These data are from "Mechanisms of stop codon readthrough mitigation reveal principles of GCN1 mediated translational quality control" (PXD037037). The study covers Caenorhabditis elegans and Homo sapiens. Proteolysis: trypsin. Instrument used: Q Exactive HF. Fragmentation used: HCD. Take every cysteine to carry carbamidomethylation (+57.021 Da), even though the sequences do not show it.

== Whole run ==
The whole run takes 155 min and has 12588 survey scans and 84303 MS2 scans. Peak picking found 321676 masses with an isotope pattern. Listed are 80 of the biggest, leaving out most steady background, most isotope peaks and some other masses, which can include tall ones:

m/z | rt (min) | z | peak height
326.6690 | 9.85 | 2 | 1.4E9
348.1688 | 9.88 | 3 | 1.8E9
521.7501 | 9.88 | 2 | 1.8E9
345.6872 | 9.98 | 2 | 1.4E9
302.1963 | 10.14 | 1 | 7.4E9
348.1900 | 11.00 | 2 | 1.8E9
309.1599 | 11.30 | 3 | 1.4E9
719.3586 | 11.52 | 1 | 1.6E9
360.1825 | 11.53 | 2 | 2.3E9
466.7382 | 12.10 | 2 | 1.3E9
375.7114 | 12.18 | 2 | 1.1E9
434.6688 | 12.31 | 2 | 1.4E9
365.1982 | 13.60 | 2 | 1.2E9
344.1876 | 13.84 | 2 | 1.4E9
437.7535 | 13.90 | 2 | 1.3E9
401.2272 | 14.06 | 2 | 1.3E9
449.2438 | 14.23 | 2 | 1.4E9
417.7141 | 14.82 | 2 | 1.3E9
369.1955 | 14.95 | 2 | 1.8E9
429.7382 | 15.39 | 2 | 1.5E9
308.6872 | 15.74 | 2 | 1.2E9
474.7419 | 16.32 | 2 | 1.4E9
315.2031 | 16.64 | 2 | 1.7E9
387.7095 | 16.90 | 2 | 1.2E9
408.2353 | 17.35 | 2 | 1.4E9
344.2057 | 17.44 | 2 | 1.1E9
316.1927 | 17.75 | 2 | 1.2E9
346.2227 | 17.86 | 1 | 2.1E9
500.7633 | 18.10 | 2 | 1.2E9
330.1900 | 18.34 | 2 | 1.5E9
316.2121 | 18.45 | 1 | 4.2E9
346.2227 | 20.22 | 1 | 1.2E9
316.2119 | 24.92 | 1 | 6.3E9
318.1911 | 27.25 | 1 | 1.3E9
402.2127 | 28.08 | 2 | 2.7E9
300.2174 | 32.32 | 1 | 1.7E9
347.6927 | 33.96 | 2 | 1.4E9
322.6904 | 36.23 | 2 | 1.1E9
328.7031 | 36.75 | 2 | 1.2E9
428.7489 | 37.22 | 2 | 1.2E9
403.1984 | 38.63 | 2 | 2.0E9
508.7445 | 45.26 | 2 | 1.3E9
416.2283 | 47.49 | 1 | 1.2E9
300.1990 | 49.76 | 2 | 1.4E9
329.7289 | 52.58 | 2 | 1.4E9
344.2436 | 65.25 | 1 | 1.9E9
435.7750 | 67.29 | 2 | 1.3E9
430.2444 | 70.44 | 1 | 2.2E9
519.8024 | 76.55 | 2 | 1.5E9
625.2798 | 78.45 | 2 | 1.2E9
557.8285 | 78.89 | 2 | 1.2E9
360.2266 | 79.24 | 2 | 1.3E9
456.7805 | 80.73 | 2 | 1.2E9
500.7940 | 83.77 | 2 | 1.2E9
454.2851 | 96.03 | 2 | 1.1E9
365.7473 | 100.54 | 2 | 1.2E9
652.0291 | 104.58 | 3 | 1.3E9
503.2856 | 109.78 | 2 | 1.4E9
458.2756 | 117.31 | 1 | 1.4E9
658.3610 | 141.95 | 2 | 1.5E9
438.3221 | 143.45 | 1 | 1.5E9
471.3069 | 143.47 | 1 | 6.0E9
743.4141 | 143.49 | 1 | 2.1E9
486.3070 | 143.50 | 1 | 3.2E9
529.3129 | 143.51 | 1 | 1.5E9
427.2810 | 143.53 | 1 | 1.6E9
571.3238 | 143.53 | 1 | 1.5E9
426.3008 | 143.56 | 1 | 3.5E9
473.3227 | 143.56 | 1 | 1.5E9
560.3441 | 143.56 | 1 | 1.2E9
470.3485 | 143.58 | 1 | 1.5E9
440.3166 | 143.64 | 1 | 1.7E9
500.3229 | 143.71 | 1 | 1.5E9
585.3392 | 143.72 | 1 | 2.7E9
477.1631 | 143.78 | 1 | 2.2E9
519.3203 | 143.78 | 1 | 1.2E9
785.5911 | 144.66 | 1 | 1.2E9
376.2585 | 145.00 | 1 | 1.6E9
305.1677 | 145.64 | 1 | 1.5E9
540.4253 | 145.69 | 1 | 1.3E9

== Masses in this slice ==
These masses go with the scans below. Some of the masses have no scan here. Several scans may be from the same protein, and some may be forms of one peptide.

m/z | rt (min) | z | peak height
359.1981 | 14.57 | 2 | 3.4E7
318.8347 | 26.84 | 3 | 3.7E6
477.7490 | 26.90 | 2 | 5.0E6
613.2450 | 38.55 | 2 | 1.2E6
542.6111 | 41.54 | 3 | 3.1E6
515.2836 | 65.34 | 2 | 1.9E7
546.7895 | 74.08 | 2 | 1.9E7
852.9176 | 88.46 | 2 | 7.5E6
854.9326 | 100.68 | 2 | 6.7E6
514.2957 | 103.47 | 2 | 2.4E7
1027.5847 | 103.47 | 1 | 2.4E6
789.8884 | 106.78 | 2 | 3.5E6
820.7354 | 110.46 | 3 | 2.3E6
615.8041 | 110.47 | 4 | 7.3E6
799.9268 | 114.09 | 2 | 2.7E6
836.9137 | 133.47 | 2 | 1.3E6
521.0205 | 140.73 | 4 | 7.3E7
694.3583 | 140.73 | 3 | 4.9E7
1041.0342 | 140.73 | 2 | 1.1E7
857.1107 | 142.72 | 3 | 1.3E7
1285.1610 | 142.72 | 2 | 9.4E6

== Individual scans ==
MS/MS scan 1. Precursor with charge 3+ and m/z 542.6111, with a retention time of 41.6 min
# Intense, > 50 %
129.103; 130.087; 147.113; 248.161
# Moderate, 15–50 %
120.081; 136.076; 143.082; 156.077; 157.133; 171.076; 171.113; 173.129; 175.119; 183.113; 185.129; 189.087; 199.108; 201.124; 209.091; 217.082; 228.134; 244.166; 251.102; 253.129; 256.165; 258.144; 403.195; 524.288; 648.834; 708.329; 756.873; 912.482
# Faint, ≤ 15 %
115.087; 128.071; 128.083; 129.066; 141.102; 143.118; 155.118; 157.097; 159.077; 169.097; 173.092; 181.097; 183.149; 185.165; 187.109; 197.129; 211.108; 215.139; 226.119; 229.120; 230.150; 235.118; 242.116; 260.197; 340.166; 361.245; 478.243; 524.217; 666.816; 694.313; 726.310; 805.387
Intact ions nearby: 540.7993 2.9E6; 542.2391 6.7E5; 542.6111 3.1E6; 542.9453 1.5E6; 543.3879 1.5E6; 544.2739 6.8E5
Fragment matches: 129.103: y1-H2O | 130.087: y1-NH3 | 147.113: y1 | 173.129: a2 | 183.113: b2-H2O | 201.124: b2 | 230.150: y2-H2O | 248.161: y2 | 361.245: y3 | 648.834: y13²⁺ | 756.873: y15²⁺ | 912.482: y8
Interpretation: ISEGGGNVHEGEVITK [90%]
Source protein: Uridine diphosphate glucose pyrophosphatase NUDT14 (C50F4.16, Q95ZW9)

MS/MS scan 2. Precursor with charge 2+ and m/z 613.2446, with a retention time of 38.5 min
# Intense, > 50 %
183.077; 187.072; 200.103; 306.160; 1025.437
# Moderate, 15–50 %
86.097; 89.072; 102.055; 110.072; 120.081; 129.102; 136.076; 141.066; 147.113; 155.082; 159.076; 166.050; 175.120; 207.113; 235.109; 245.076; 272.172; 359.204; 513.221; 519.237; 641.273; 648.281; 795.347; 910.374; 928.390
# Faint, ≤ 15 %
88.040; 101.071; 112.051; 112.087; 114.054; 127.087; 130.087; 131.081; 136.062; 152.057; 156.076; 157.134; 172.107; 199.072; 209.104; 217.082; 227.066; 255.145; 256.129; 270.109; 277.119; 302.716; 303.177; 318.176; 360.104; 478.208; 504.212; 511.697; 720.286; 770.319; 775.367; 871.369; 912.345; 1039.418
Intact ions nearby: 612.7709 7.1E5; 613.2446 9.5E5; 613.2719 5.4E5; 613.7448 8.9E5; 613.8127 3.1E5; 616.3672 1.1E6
Fragment matches: 88.040: imm(D) | 102.055: imm(E) | 112.087: imm(R-NH3) | 120.081: imm(F) | 159.076: a2 | 175.120: y1 | 187.072: b2 | 255.145: y2-NH3 | 272.172: y2 | 359.204: y3 | 360.104: int DED | 511.697: y8-NH3²⁺ | 519.237: y4 | 648.281: y5 | 795.347: y6 | 910.374: y7 | 1039.418: y8
Interpretation: ADEDFECSPR [99%]
Source protein: Phosphatidylcholine:ceramide cholinephosphotransferase 1 (sms-1, Q9U3D4)

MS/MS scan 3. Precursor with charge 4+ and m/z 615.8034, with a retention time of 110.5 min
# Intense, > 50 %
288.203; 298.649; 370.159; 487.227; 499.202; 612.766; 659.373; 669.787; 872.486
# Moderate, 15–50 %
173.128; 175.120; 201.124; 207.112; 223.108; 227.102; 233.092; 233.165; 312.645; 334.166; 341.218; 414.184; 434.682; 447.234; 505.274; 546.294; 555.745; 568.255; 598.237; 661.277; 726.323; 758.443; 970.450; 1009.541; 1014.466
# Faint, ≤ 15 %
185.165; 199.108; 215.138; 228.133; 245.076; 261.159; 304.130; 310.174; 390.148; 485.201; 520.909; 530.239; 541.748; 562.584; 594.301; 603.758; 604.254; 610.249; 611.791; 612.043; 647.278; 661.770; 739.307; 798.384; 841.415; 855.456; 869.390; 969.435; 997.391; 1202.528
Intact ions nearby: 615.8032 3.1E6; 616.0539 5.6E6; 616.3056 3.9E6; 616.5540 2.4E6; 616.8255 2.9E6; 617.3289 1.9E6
Fragment matches: 175.120: y1 | 228.133: int IN | 245.076: int DE | 288.203: y2 | 304.130: b5-NH3²⁺ | 312.645: b5²⁺ | 370.159: b6²⁺ | 434.682: b7²⁺ | 487.227: b4 | 499.202: b8²⁺ | 505.274: y8²⁺ | 530.239: b13³⁺ | 546.294: y4 | 555.745: b9²⁺ | 568.255: b14³⁺ | 603.758: b10-H2O²⁺ | 604.254: b10-NH3²⁺ | 612.766: b10²⁺ | 659.373: y5 | 661.277: b11-NH3²⁺ | 669.787: b11²⁺ | 726.323: b12²⁺ | 739.307: b6 | 758.443: y6 | 855.456: y7-NH3 | 872.486: y7 | 997.391: b8 | 1009.541: y8
Interpretation: RSQDHDEEINNLHNVIEELR [99%]
Source protein: AMPK1_CBM domain-containing protein (CELE_F46H5.7, H2L049)

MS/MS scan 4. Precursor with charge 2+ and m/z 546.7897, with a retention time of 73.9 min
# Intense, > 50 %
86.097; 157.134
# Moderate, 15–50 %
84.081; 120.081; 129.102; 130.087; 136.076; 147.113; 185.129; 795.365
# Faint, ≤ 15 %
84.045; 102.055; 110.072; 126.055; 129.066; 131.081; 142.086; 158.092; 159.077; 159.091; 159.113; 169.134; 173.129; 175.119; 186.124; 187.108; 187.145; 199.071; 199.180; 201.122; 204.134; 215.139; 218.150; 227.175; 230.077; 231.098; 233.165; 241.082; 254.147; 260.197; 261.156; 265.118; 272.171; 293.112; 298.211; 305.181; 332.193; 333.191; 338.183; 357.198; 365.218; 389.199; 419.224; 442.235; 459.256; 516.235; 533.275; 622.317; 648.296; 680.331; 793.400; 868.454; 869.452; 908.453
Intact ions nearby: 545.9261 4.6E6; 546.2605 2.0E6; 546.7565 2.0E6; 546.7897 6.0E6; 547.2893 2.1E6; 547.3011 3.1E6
Fragment matches: 84.081: imm(K-NH3) | 86.097: imm(L/I) | 120.081: imm(F) | 129.102: y1-H2O | 130.087: y1-NH3 | 131.081: int TG-CO | 147.113: y1 | 157.134: a2 | 159.077: int TG | 185.129: b2 | 186.124: y2-H2O | 187.108: y2-NH3 | 199.180: int LL-CO | 204.134: y2 | 227.175: int LL | 230.077: int DN | 298.211: b3 | 305.181: y3 | 419.224: y4 | 516.235: y5-NH3 | 533.275: y5 | 648.296: y6 | 795.365: y7 | 908.453: y8
Interpretation: ALLFDNNTGK [99%]
Source protein: AMPK1_CBM domain-containing protein (CELE_F46H5.7, H2L049)

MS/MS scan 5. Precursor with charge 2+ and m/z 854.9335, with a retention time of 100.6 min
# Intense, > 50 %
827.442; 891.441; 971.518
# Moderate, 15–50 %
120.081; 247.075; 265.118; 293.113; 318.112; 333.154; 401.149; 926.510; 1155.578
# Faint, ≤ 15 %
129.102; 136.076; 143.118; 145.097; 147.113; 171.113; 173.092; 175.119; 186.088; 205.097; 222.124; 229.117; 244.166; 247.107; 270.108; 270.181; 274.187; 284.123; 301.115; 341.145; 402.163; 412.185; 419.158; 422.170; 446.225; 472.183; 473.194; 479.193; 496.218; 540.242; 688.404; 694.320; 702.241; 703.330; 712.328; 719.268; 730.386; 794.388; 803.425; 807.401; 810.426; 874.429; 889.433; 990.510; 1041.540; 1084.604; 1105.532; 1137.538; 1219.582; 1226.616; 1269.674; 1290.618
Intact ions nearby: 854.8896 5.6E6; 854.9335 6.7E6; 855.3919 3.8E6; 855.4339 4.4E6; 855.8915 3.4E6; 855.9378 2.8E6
Fragment matches: 120.081: imm(F) | 129.102: y1-H2O | 136.076: imm(Y) | 147.113: y1 | 265.118: a2 | 284.123: int PAD | 293.113: b2 | 333.154: int FGQ | 412.185: a3 | 422.170: b3-H2O | 479.193: b4-H2O | 496.218: int YFGQ | 540.242: int PADQQ | 688.404: y6 | 803.425: y7 | 971.518: y9 | 1084.604: y10 | 1269.674: y12
Interpretation: EYFGQLPADQQATLK [99%]
Source protein: Nematode polyprotein allergen related, post-translationnally cleaved, the diverse 14.5 kDa cleavage products bind lipids and retinol (164.6 kD) (Npa-1) (npa-1, G5EF32)
Probable co-eluting peptide: MDATANDVPPM(+15.99)FEVR [z=2] - 175.119: y1 | 247.075: b2 | 274.187: y2 | 318.112: b3 | 419.158: b4 | 719.268: b7 | 794.388: y6 | 891.441: y7 | 990.510: y8 | 1105.532: y9 | 1219.582: y10 | 1290.618: y11

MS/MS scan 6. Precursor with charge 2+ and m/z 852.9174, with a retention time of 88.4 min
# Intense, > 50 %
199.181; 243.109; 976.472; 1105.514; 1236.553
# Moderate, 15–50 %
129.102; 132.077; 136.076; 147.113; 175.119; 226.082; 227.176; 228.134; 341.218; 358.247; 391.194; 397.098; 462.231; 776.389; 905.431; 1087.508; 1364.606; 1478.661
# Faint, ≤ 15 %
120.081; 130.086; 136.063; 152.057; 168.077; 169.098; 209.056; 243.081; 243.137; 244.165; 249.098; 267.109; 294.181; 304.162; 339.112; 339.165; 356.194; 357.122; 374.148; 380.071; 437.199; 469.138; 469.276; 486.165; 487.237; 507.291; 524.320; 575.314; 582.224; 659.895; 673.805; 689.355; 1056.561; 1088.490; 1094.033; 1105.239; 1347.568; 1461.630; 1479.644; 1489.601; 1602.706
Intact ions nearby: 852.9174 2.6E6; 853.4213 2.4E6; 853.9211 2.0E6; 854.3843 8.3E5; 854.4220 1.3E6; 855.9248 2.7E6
Fragment matches: 175.119: y1 | 199.181: a2 | 227.176: b2 | 228.134: int LN | 243.109: int NQ | 304.162: y2 | 341.218: b3 | 356.194: int LNQ | 374.148: int NQM | 391.194: y3 | 462.231: y4 | 469.276: b4 | 487.237: int LNQM | 575.314: y5 | 673.805: y12-H2O²⁺ | 689.355: y6 | 776.389: y7 | 905.431: y8 | 976.472: y9 | 1087.508: y10-H2O | 1088.490: y10-NH3 | 1105.514: y10 | 1236.553: y11 | 1364.606: y12 | 1461.630: y13-NH3 | 1478.661: y13
Interpretation: LLNQMEAESNLASER [99%]
Source protein: Erlin (erl-1, A3QMC6)

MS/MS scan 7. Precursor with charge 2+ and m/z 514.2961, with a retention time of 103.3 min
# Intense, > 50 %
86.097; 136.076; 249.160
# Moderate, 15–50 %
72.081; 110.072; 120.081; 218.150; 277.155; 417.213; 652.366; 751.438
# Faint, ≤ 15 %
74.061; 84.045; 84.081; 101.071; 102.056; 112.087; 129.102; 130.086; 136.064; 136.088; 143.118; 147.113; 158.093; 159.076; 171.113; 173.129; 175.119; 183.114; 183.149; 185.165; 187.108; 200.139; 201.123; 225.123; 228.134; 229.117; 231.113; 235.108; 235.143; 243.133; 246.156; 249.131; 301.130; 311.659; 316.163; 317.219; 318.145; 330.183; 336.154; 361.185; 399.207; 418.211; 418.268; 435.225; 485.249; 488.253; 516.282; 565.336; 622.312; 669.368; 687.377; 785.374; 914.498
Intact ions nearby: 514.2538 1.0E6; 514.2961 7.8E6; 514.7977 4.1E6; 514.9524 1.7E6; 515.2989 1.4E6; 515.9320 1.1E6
Fragment matches: 72.081: imm(V) | 74.061: imm(T) | 84.081: imm(K-NH3) | 86.097: imm(L/I) | 120.081: imm(F) | 129.102: y1-H2O | 130.086: y1-NH3 | 136.076: imm(Y) | 143.118: int VA-CO | 147.113: y1 | 171.113: int VA | 187.108: int VS | 200.139: y2-H2O | 201.123: y2-NH3 | 218.150: y2 | 235.108: int SF | 249.160: a2 | 277.155: b2 | 317.219: y3 | 318.145: int SFT-H2O | 336.154: int SFT | 418.268: y4 | 435.225: int VSFT | 565.336: y5 | 652.366: y6 | 751.438: y7 | 914.498: y8
Interpretation: LYVSFTVAK [99%]
Source protein: Dolichyl-diphosphooligosaccharide--protein glycosyltransferase subunit 2 (ostd-1, P91390)

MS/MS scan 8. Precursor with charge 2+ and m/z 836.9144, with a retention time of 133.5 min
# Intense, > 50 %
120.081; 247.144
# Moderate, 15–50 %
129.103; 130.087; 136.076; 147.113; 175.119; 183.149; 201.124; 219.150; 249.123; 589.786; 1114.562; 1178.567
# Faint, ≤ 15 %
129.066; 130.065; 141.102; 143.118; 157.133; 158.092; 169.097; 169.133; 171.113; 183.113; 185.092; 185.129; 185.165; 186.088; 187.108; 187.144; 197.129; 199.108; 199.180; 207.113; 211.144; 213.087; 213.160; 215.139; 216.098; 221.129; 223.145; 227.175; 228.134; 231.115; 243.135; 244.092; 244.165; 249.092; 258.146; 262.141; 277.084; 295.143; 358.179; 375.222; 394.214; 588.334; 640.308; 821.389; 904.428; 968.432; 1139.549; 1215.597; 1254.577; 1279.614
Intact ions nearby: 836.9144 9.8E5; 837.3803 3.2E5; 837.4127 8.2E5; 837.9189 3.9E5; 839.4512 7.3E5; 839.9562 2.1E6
Fragment matches: 120.081: imm(F) | 129.103: y1-H2O | 130.087: y1-NH3 | 147.113: y1 | 219.150: a2 | 247.144: b2 | 262.141: y2 | 358.179: int PLM(+15.99) | 375.222: y3 | 394.214: b3 | 589.786: y10²⁺ | 640.308: y11²⁺ | 821.389: y7 | 904.428: y8-CH4SO | 968.432: y8 | 1114.562: y10-CH4SO | 1178.567: y10 | 1279.614: y11
Interpretation: VFFTPLM(+15.99)TSEELDK [99%]
Source protein: Nematode polyprotein allergen related, post-translationnally cleaved, the diverse 14.5 kDa cleavage products bind lipids and retinol (164.6 kD) (Npa-1) (npa-1, G5EF32)

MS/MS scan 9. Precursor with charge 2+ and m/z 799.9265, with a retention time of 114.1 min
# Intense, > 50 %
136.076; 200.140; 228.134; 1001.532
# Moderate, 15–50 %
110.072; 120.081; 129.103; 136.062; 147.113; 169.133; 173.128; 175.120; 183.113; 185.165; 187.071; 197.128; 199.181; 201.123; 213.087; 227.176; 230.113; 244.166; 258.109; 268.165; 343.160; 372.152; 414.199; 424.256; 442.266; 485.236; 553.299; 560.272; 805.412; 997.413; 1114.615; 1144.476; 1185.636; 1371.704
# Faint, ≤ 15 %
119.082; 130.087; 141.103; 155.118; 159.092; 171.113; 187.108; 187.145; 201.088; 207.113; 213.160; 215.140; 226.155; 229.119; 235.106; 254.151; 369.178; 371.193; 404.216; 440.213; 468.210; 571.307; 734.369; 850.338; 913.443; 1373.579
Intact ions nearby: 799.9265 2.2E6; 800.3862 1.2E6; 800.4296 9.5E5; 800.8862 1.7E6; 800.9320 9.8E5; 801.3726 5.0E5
Fragment matches: 129.103: y1-H2O | 130.087: y1-NH3 | 136.076: imm(Y) | 147.113: y1 | 169.133: int PV-CO | 171.113: int VA | 187.071: int DA | 197.128: int PV | 200.140: a2 | 201.123: int ID-CO | 207.113: int AY-CO | 226.155: y2-H2O | 228.134: b2 | 229.119: int ID | 235.106: int AY | 244.166: y2 | 258.109: int DAA | 268.165: int PVA | 343.160: b3 | 371.193: int IDAA | 414.199: b4 | 424.256: y4-H2O | 442.266: y4 | 468.210: b5-NH3 | 485.236: b5 | 553.299: y5-H2O | 560.272: int PVAYE | 571.307: y5 | 734.369: y6 | 805.412: y7 | 1001.532: y9 | 1114.615: y10 | 1371.704: y13
Interpretation: NIDAALPVAYEPTPK [99%]
Source protein: Dolichyl-diphosphooligosaccharide--protein glycosyltransferase subunit 2 (ostd-1, P91390)

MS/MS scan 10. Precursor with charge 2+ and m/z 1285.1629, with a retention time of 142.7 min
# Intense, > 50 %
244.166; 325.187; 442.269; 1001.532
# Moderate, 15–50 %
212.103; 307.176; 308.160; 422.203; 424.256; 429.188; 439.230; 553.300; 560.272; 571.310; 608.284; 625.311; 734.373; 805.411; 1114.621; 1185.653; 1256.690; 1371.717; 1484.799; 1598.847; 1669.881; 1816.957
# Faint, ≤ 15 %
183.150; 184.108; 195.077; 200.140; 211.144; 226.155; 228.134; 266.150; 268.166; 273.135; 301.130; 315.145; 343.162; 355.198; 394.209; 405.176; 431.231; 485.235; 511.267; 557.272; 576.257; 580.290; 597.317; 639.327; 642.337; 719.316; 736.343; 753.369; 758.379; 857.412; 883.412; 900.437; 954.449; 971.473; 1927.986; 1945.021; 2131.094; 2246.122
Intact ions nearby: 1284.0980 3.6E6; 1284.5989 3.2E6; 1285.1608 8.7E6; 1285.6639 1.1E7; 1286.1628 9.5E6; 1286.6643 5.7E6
Compared with scan 9, this peptide measures about 970.47 Da heavier. Recurring here: scan 9's y2, y4, y5, y6, y7, y9, y10 and y13.
Fragment matches: 183.150: int PI-CO | 184.108: a2 | 195.077: b2-NH3 | 200.140: int IN-CO | 211.144: int PI | 212.103: b2 | 226.155: y2-H2O | 228.134: int IN | 244.166: y2 | 268.166: int PVA | 273.135: int NW-CO | 301.130: int NW | 307.176: b3-H2O | 308.160: b3-NH3 | 315.145: int WQ | 325.187: b3 | 343.162: int NID | 422.203: b4-NH3 | 424.256: y4-H2O | 429.188: int NWQ | 431.231: int PVAY | 439.230: b4 | 442.269: y4 | 511.267: int PINW | 553.300: y5-H2O | 560.272: int PVAYE | 571.310: y5 | 576.257: int NWQF | 597.317: a5 | 608.284: b5-NH3 | 625.311: b5 | 639.327: int PINWQ | 734.373: y6 | 736.343: b6-NH3 | 753.369: b6 | 805.411: y7 | 883.412: b7-NH3 | 900.437: b7 | 954.449: b8-NH3 | 971.473: b8 | 1001.532: y9 | 1114.621: y10 | 1185.653: y11 | 1256.690: y12 | 1371.717: y13 | 1484.799: y14 | 1598.847: y15 | 1669.881: y16 | 1816.957: y17 | 1927.986: y18-NH3 | 1945.021: y18 | 2131.094: y19
Interpretation: NPINWQFANIDAALPVAYEPTPK [99%]
Source protein: Dolichyl-diphosphooligosaccharide--protein glycosyltransferase subunit 2 (ostd-1, P91390)

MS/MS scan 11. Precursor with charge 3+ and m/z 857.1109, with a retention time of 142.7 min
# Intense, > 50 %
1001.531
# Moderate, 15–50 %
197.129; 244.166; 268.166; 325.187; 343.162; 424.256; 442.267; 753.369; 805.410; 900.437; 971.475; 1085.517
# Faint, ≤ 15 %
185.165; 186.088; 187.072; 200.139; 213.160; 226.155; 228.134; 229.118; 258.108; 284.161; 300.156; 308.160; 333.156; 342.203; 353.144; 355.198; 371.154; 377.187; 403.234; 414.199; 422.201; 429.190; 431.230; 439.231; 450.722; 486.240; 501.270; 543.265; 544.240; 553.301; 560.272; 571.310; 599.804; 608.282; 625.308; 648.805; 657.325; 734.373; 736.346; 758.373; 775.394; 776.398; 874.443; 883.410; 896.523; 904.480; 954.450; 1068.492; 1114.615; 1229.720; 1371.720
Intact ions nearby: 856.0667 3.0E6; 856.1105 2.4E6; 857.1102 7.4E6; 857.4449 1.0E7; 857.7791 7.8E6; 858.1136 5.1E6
The same neutral mass as scan 10, in a different charge state and at about the same time. Shared peaks include scan 10's y2, y4, y5, y6, y7, y9, y10 and y13.
Fragment matches: 186.088: int AN | 187.072: int DA | 197.129: int PV | 200.139: int IN-CO | 226.155: y2-H2O | 228.134: int IN | 229.118: int ID | 244.166: y2 | 258.108: int DAA | 268.166: int PVA | 300.156: int IDA | 308.160: b3-NH3 | 325.187: b3 | 333.156: int FAN | 343.162: int NID | 414.199: int ANID | 422.201: b4-NH3 | 424.256: y4-H2O | 429.190: int NWQ | 431.230: int PVAY | 439.231: b4 | 442.267: y4 | 501.270: y9²⁺ | 553.301: y5-H2O | 560.272: int PVAYE | 571.310: y5 | 608.282: b5-NH3 | 625.308: b5 | 657.325: int PVAYEP | 734.373: y6 | 736.346: b6-NH3 | 753.369: b6 | 805.410: y7 | 883.410: b7-NH3 | 900.437: b7 | 904.480: y8 | 954.450: b8-NH3 | 971.475: b8 | 1001.531: y9 | 1068.492: b9-NH3 | 1085.517: b9 | 1114.615: y10 | 1371.720: y13
Interpretation: NPINWQFANIDAALPVAYEPTPK [99%]
Source protein: Dolichyl-diphosphooligosaccharide--protein glycosyltransferase subunit 2 (ostd-1, P91390)

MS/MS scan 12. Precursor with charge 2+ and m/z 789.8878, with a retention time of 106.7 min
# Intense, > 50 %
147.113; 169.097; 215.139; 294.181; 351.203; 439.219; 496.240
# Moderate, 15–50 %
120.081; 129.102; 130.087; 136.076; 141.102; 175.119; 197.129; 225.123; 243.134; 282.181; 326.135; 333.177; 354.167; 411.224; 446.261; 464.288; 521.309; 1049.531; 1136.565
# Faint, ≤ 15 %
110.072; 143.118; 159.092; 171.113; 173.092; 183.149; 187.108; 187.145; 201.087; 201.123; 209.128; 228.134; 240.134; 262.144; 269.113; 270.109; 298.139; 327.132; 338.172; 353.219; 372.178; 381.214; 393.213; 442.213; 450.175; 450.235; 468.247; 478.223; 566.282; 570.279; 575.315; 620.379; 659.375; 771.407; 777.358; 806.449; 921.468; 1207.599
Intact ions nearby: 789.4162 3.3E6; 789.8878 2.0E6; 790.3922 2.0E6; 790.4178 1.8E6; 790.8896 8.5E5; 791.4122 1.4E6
Fragment matches: 120.081: imm(F) | 129.102: y1-H2O | 130.087: y1-NH3 | 147.113: y1 | 215.139: a2 | 225.123: b2-H2O | 243.134: b2 | 262.144: y2 | 333.177: y3 | 354.167: b3-H2O | 372.178: b3 | 446.261: y4 | 659.375: y6 | 806.449: y7 | 921.468: y8 | 1049.531: y10 | 1136.565: y11 | 1207.599: y12
Interpretation: ELEASGADFNVIADK [99%]
Source protein: Nematode polyprotein allergen related, post-translationnally cleaved, the diverse 14.5 kDa cleavage products bind lipids and retinol (164.6 kD) (Npa-1) (npa-1, G5EF32)

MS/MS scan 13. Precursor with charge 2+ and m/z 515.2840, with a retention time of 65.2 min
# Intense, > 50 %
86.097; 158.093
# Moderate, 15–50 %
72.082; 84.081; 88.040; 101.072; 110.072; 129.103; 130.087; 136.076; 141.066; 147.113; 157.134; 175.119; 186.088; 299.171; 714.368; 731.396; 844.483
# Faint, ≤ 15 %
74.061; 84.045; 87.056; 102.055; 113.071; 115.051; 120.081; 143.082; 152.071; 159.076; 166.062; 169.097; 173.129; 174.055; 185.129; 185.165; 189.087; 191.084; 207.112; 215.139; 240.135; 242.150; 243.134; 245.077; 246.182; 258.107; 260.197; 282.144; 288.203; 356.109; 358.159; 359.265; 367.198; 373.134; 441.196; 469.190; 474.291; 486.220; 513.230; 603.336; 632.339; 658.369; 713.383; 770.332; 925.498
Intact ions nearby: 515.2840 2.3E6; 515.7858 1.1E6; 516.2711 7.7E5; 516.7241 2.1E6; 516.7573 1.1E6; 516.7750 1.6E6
Fragment matches: 72.082: imm(V) | 84.045: imm(E-H2O) | 84.081: imm(K-NH3) | 86.097: imm(L/I) | 87.056: a1 | 88.040: imm(D) | 101.072: imm(Q) | 102.055: imm(E) | 129.103: y1-H2O | 130.087: y1-NH3 | 147.113: y1 | 157.134: int AL-CO | 158.093: a2 | 185.129: int AL | 186.088: b2 | 242.150: int LQ | 245.077: int ED | 246.182: y2 | 258.107: int QE | 282.144: b3-NH3 | 299.171: b3 | 358.159: int EDL | 359.265: y3 | 373.134: int QED | 474.291: y4 | 486.220: int LQED | 603.336: y5 | 713.383: y6-H2O | 714.368: y6-NH3 | 731.396: y6 | 844.483: y7
Interpretation: NALQEDLVK [99%]
Source protein: Erlin (erl-1, A3QMC6)

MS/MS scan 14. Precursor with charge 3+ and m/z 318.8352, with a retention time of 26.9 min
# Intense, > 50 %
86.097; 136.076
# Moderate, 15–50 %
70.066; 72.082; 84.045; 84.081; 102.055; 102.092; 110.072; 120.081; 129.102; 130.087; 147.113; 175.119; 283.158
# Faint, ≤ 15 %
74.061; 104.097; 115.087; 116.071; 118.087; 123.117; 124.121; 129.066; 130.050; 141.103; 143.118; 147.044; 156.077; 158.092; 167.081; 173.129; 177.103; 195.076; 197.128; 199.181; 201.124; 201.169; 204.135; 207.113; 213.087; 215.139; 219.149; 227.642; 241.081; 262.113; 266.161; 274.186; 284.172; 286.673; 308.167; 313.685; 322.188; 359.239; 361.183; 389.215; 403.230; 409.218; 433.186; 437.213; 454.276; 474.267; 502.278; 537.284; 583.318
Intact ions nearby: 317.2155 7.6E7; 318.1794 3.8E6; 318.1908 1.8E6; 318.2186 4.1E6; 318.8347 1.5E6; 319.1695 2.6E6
Fragment matches: 74.061: y1²⁺ | 84.045: imm(E-H2O) | 84.081: imm(K-NH3) | 86.097: imm(L/I) | 102.055: a1 | 110.072: imm(H) | 129.102: y1-H2O | 130.087: y1-NH3 | 147.113: y1 | 227.642: y4²⁺ | 241.081: b2-H2O | 266.161: y2-H2O | 283.158: y5-H2O²⁺ | 284.172: y2 | 437.213: int EGLH | 454.276: y4 | 583.318: y5
Interpretation: EEIEGLHK [95%]
Source protein: Nematode polyprotein allergen related, post-translationnally cleaved, the diverse 14.5 kDa cleavage products bind lipids and retinol (164.6 kD) (Npa-1) (npa-1, G5EF32)

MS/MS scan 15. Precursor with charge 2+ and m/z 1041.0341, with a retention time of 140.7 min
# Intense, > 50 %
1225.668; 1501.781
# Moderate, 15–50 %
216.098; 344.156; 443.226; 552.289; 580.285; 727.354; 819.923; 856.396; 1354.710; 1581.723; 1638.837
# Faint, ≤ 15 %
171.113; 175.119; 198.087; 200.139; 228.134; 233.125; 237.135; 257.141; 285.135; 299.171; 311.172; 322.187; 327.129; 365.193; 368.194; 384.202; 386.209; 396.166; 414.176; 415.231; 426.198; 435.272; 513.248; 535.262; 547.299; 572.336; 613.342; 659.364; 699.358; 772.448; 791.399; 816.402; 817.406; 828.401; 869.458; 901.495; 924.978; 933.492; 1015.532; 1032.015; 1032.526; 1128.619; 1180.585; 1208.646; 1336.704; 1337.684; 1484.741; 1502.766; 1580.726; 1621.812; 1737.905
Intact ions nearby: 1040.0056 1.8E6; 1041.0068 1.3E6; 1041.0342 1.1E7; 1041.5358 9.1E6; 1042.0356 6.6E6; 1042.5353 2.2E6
Fragment matches: 175.119: y1 | 198.087: b2-H2O | 200.139: int QV-CO | 216.098: b2 | 228.134: int QV | 237.135: int VH | 257.141: int HF-CO | 285.135: int HF | 322.187: y2 | 327.129: b3-NH3 | 344.156: b3 | 365.193: int QVH | 384.202: int VHF | 396.166: int HFE-H2O | 414.176: int HFE | 415.231: a4 | 426.198: b4-NH3 | 435.272: y3 | 443.226: b4 | 513.248: int VHFE | 552.289: a5 | 572.336: y4 | 580.285: b5 | 613.342: y10²⁺ | 659.364: y5 | 699.358: a6 | 727.354: b6 | 772.448: y6 | 819.923: y13²⁺ | 828.401: a7 | 856.396: b7 | 869.458: y14²⁺ | 901.495: y7 | 924.978: y15-NH3²⁺ | 933.492: y15²⁺ | 1015.532: y8 | 1032.526: parent-NH3²⁺ | 1128.619: y9 | 1180.585: b10 | 1208.646: y10-NH3 | 1225.668: y10 | 1336.704: y11-H2O | 1337.684: y11-NH3 | 1354.710: y11 | 1484.741: y12-NH3 | 1501.781: y12 | 1621.812: y13-NH3 | 1638.837: y13 | 1737.905: y14
Interpretation: SQQVHFEPLNEISHIFR [99%]
Source protein: Dolichyl-diphosphooligosaccharide--protein glycosyltransferase subunit 2 (ostd-1, P91390)

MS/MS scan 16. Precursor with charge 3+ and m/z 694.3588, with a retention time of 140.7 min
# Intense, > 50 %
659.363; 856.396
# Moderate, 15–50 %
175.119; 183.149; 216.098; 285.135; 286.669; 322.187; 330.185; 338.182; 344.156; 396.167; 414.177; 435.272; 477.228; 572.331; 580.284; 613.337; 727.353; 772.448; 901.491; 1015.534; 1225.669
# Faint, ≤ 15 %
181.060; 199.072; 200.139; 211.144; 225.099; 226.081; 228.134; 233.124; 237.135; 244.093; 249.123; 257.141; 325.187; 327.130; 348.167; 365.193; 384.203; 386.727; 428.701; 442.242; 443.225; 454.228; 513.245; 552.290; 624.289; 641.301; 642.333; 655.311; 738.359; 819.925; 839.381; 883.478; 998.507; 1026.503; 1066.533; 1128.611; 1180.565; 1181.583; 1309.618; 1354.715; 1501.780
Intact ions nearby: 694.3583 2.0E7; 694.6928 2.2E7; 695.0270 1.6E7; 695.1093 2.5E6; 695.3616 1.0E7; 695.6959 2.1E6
Same neutral mass as scan 15, at another charge and at about the same time. Recurring here: that scan's y7, y8, y9, y10, y10²⁺, y11, y12 and y13²⁺.
Fragment matches: 175.119: y1 | 183.149: int PL-CO | 199.072: b2-NH3 | 200.139: int QV-CO | 211.144: int PL | 216.098: b2 | 225.099: int SH | 226.081: int NE-H2O | 228.134: int QV | 237.135: int VH | 244.093: int NE | 257.141: int HF-CO | 285.135: int HF | 286.669: y4²⁺ | 322.187: y2 | 325.187: int PLN | 327.130: b3-NH3 | 330.185: y5²⁺ | 338.182: int ISH | 344.156: b3 | 365.193: int QVH | 384.203: int VHF | 386.727: y6²⁺ | 396.167: int HFE-H2O | 414.177: int HFE | 428.701: b7²⁺ | 435.272: y3 | 442.242: y7-H2O²⁺ | 443.225: b4 | 454.228: int EPLN | 477.228: b8²⁺ | 513.245: int VHFE | 552.290: a5 | 572.331: y4 | 580.284: b5 | 613.337: y10²⁺ | 642.333: y5-NH3 | 655.311: b11²⁺ | 659.363: y5 | 727.353: b6 | 772.448: y6 | 819.925: y13²⁺ | 856.396: b7 | 883.478: y7-H2O | 901.491: y7 | 998.507: y8-NH3 | 1015.534: y8 | 1066.533: b9 | 1128.611: y9 | 1180.565: b10 | 1225.669: y10 | 1309.618: b11 | 1354.715: y11 | 1501.780: y12
Interpretation: SQQVHFEPLNEISHIFR [99%]
Source protein: Dolichyl-diphosphooligosaccharide--protein glycosyltransferase subunit 2 (ostd-1, P91390)

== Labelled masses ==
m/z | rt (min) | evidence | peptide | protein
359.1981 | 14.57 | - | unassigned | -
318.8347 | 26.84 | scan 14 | EEIEGLHK | npa-1
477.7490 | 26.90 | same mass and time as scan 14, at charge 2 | EEIEGLHK | npa-1
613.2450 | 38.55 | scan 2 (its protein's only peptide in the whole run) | ADEDFECSPR | sms-1 (rests on one peptide)
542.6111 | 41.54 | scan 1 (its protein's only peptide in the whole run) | ISEGGGNVHEGEVITK | C50F4.16 (rests on one peptide)
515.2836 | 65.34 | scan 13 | NALQEDLVK | erl-1
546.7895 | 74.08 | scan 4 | ALLFDNNTGK | AMPK1_CBM domain-containing protein (H2L049)
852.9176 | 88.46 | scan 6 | LLNQMEAESNLASER | erl-1
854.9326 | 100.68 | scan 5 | EYFGQLPADQQATLK | npa-1
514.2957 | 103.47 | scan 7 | LYVSFTVAK | ostd-1
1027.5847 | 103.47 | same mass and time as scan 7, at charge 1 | LYVSFTVAK | ostd-1
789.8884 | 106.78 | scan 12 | ELEASGADFNVIADK | npa-1
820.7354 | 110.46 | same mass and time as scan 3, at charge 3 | RSQDHDEEINNLHNVIEELR | AMPK1_CBM domain-containing protein (H2L049)
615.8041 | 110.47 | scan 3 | RSQDHDEEINNLHNVIEELR | AMPK1_CBM domain-containing protein (H2L049)
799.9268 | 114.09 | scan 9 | NIDAALPVAYEPTPK | ostd-1
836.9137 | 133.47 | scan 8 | VFFTPLM(+15.99)TSEELDK | npa-1
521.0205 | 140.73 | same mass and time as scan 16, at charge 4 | SQQVHFEPLNEISHIFR | ostd-1
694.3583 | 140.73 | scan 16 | SQQVHFEPLNEISHIFR | ostd-1
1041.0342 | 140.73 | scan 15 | SQQVHFEPLNEISHIFR | ostd-1
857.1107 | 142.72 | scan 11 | NPINWQFANIDAALPVAYEPTPK | ostd-1
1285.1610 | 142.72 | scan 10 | NPINWQFANIDAALPVAYEPTPK | ostd-1

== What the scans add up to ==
- Scans 3 and 4: 2 peptides of AMPK1_CBM domain-containing protein (CELE_F46H5.7, H2L049). These scans cover residues 56-65 and 231-250 of its 578 residues.
- Scans 5, 8, 12 and 14: 4 peptides of Nematode polyprotein allergen related, post-translationnally cleaved, the diverse 14.5 kDa cleavage products bind lipids and retinol (164.6 kD) (Npa-1) (npa-1, G5EF32). These scans cover residues 683-697, 706-719, 1088-1095 and 1183-1197 of its 1440 residues.
- Scans 6 and 13: 2 peptides of Erlin (erl-1, A3QMC6). These scans cover residues 148-156 and 239-253 of its 312 residues.
- Scans 7, 9, 10, 11, 15 and 16: 4 peptides of Dolichyl-diphosphooligosaccharide--protein glycosyltransferase subunit 2 (ostd-1, P91390). These scans cover residues 63-71 and 140-179 of its 280 residues.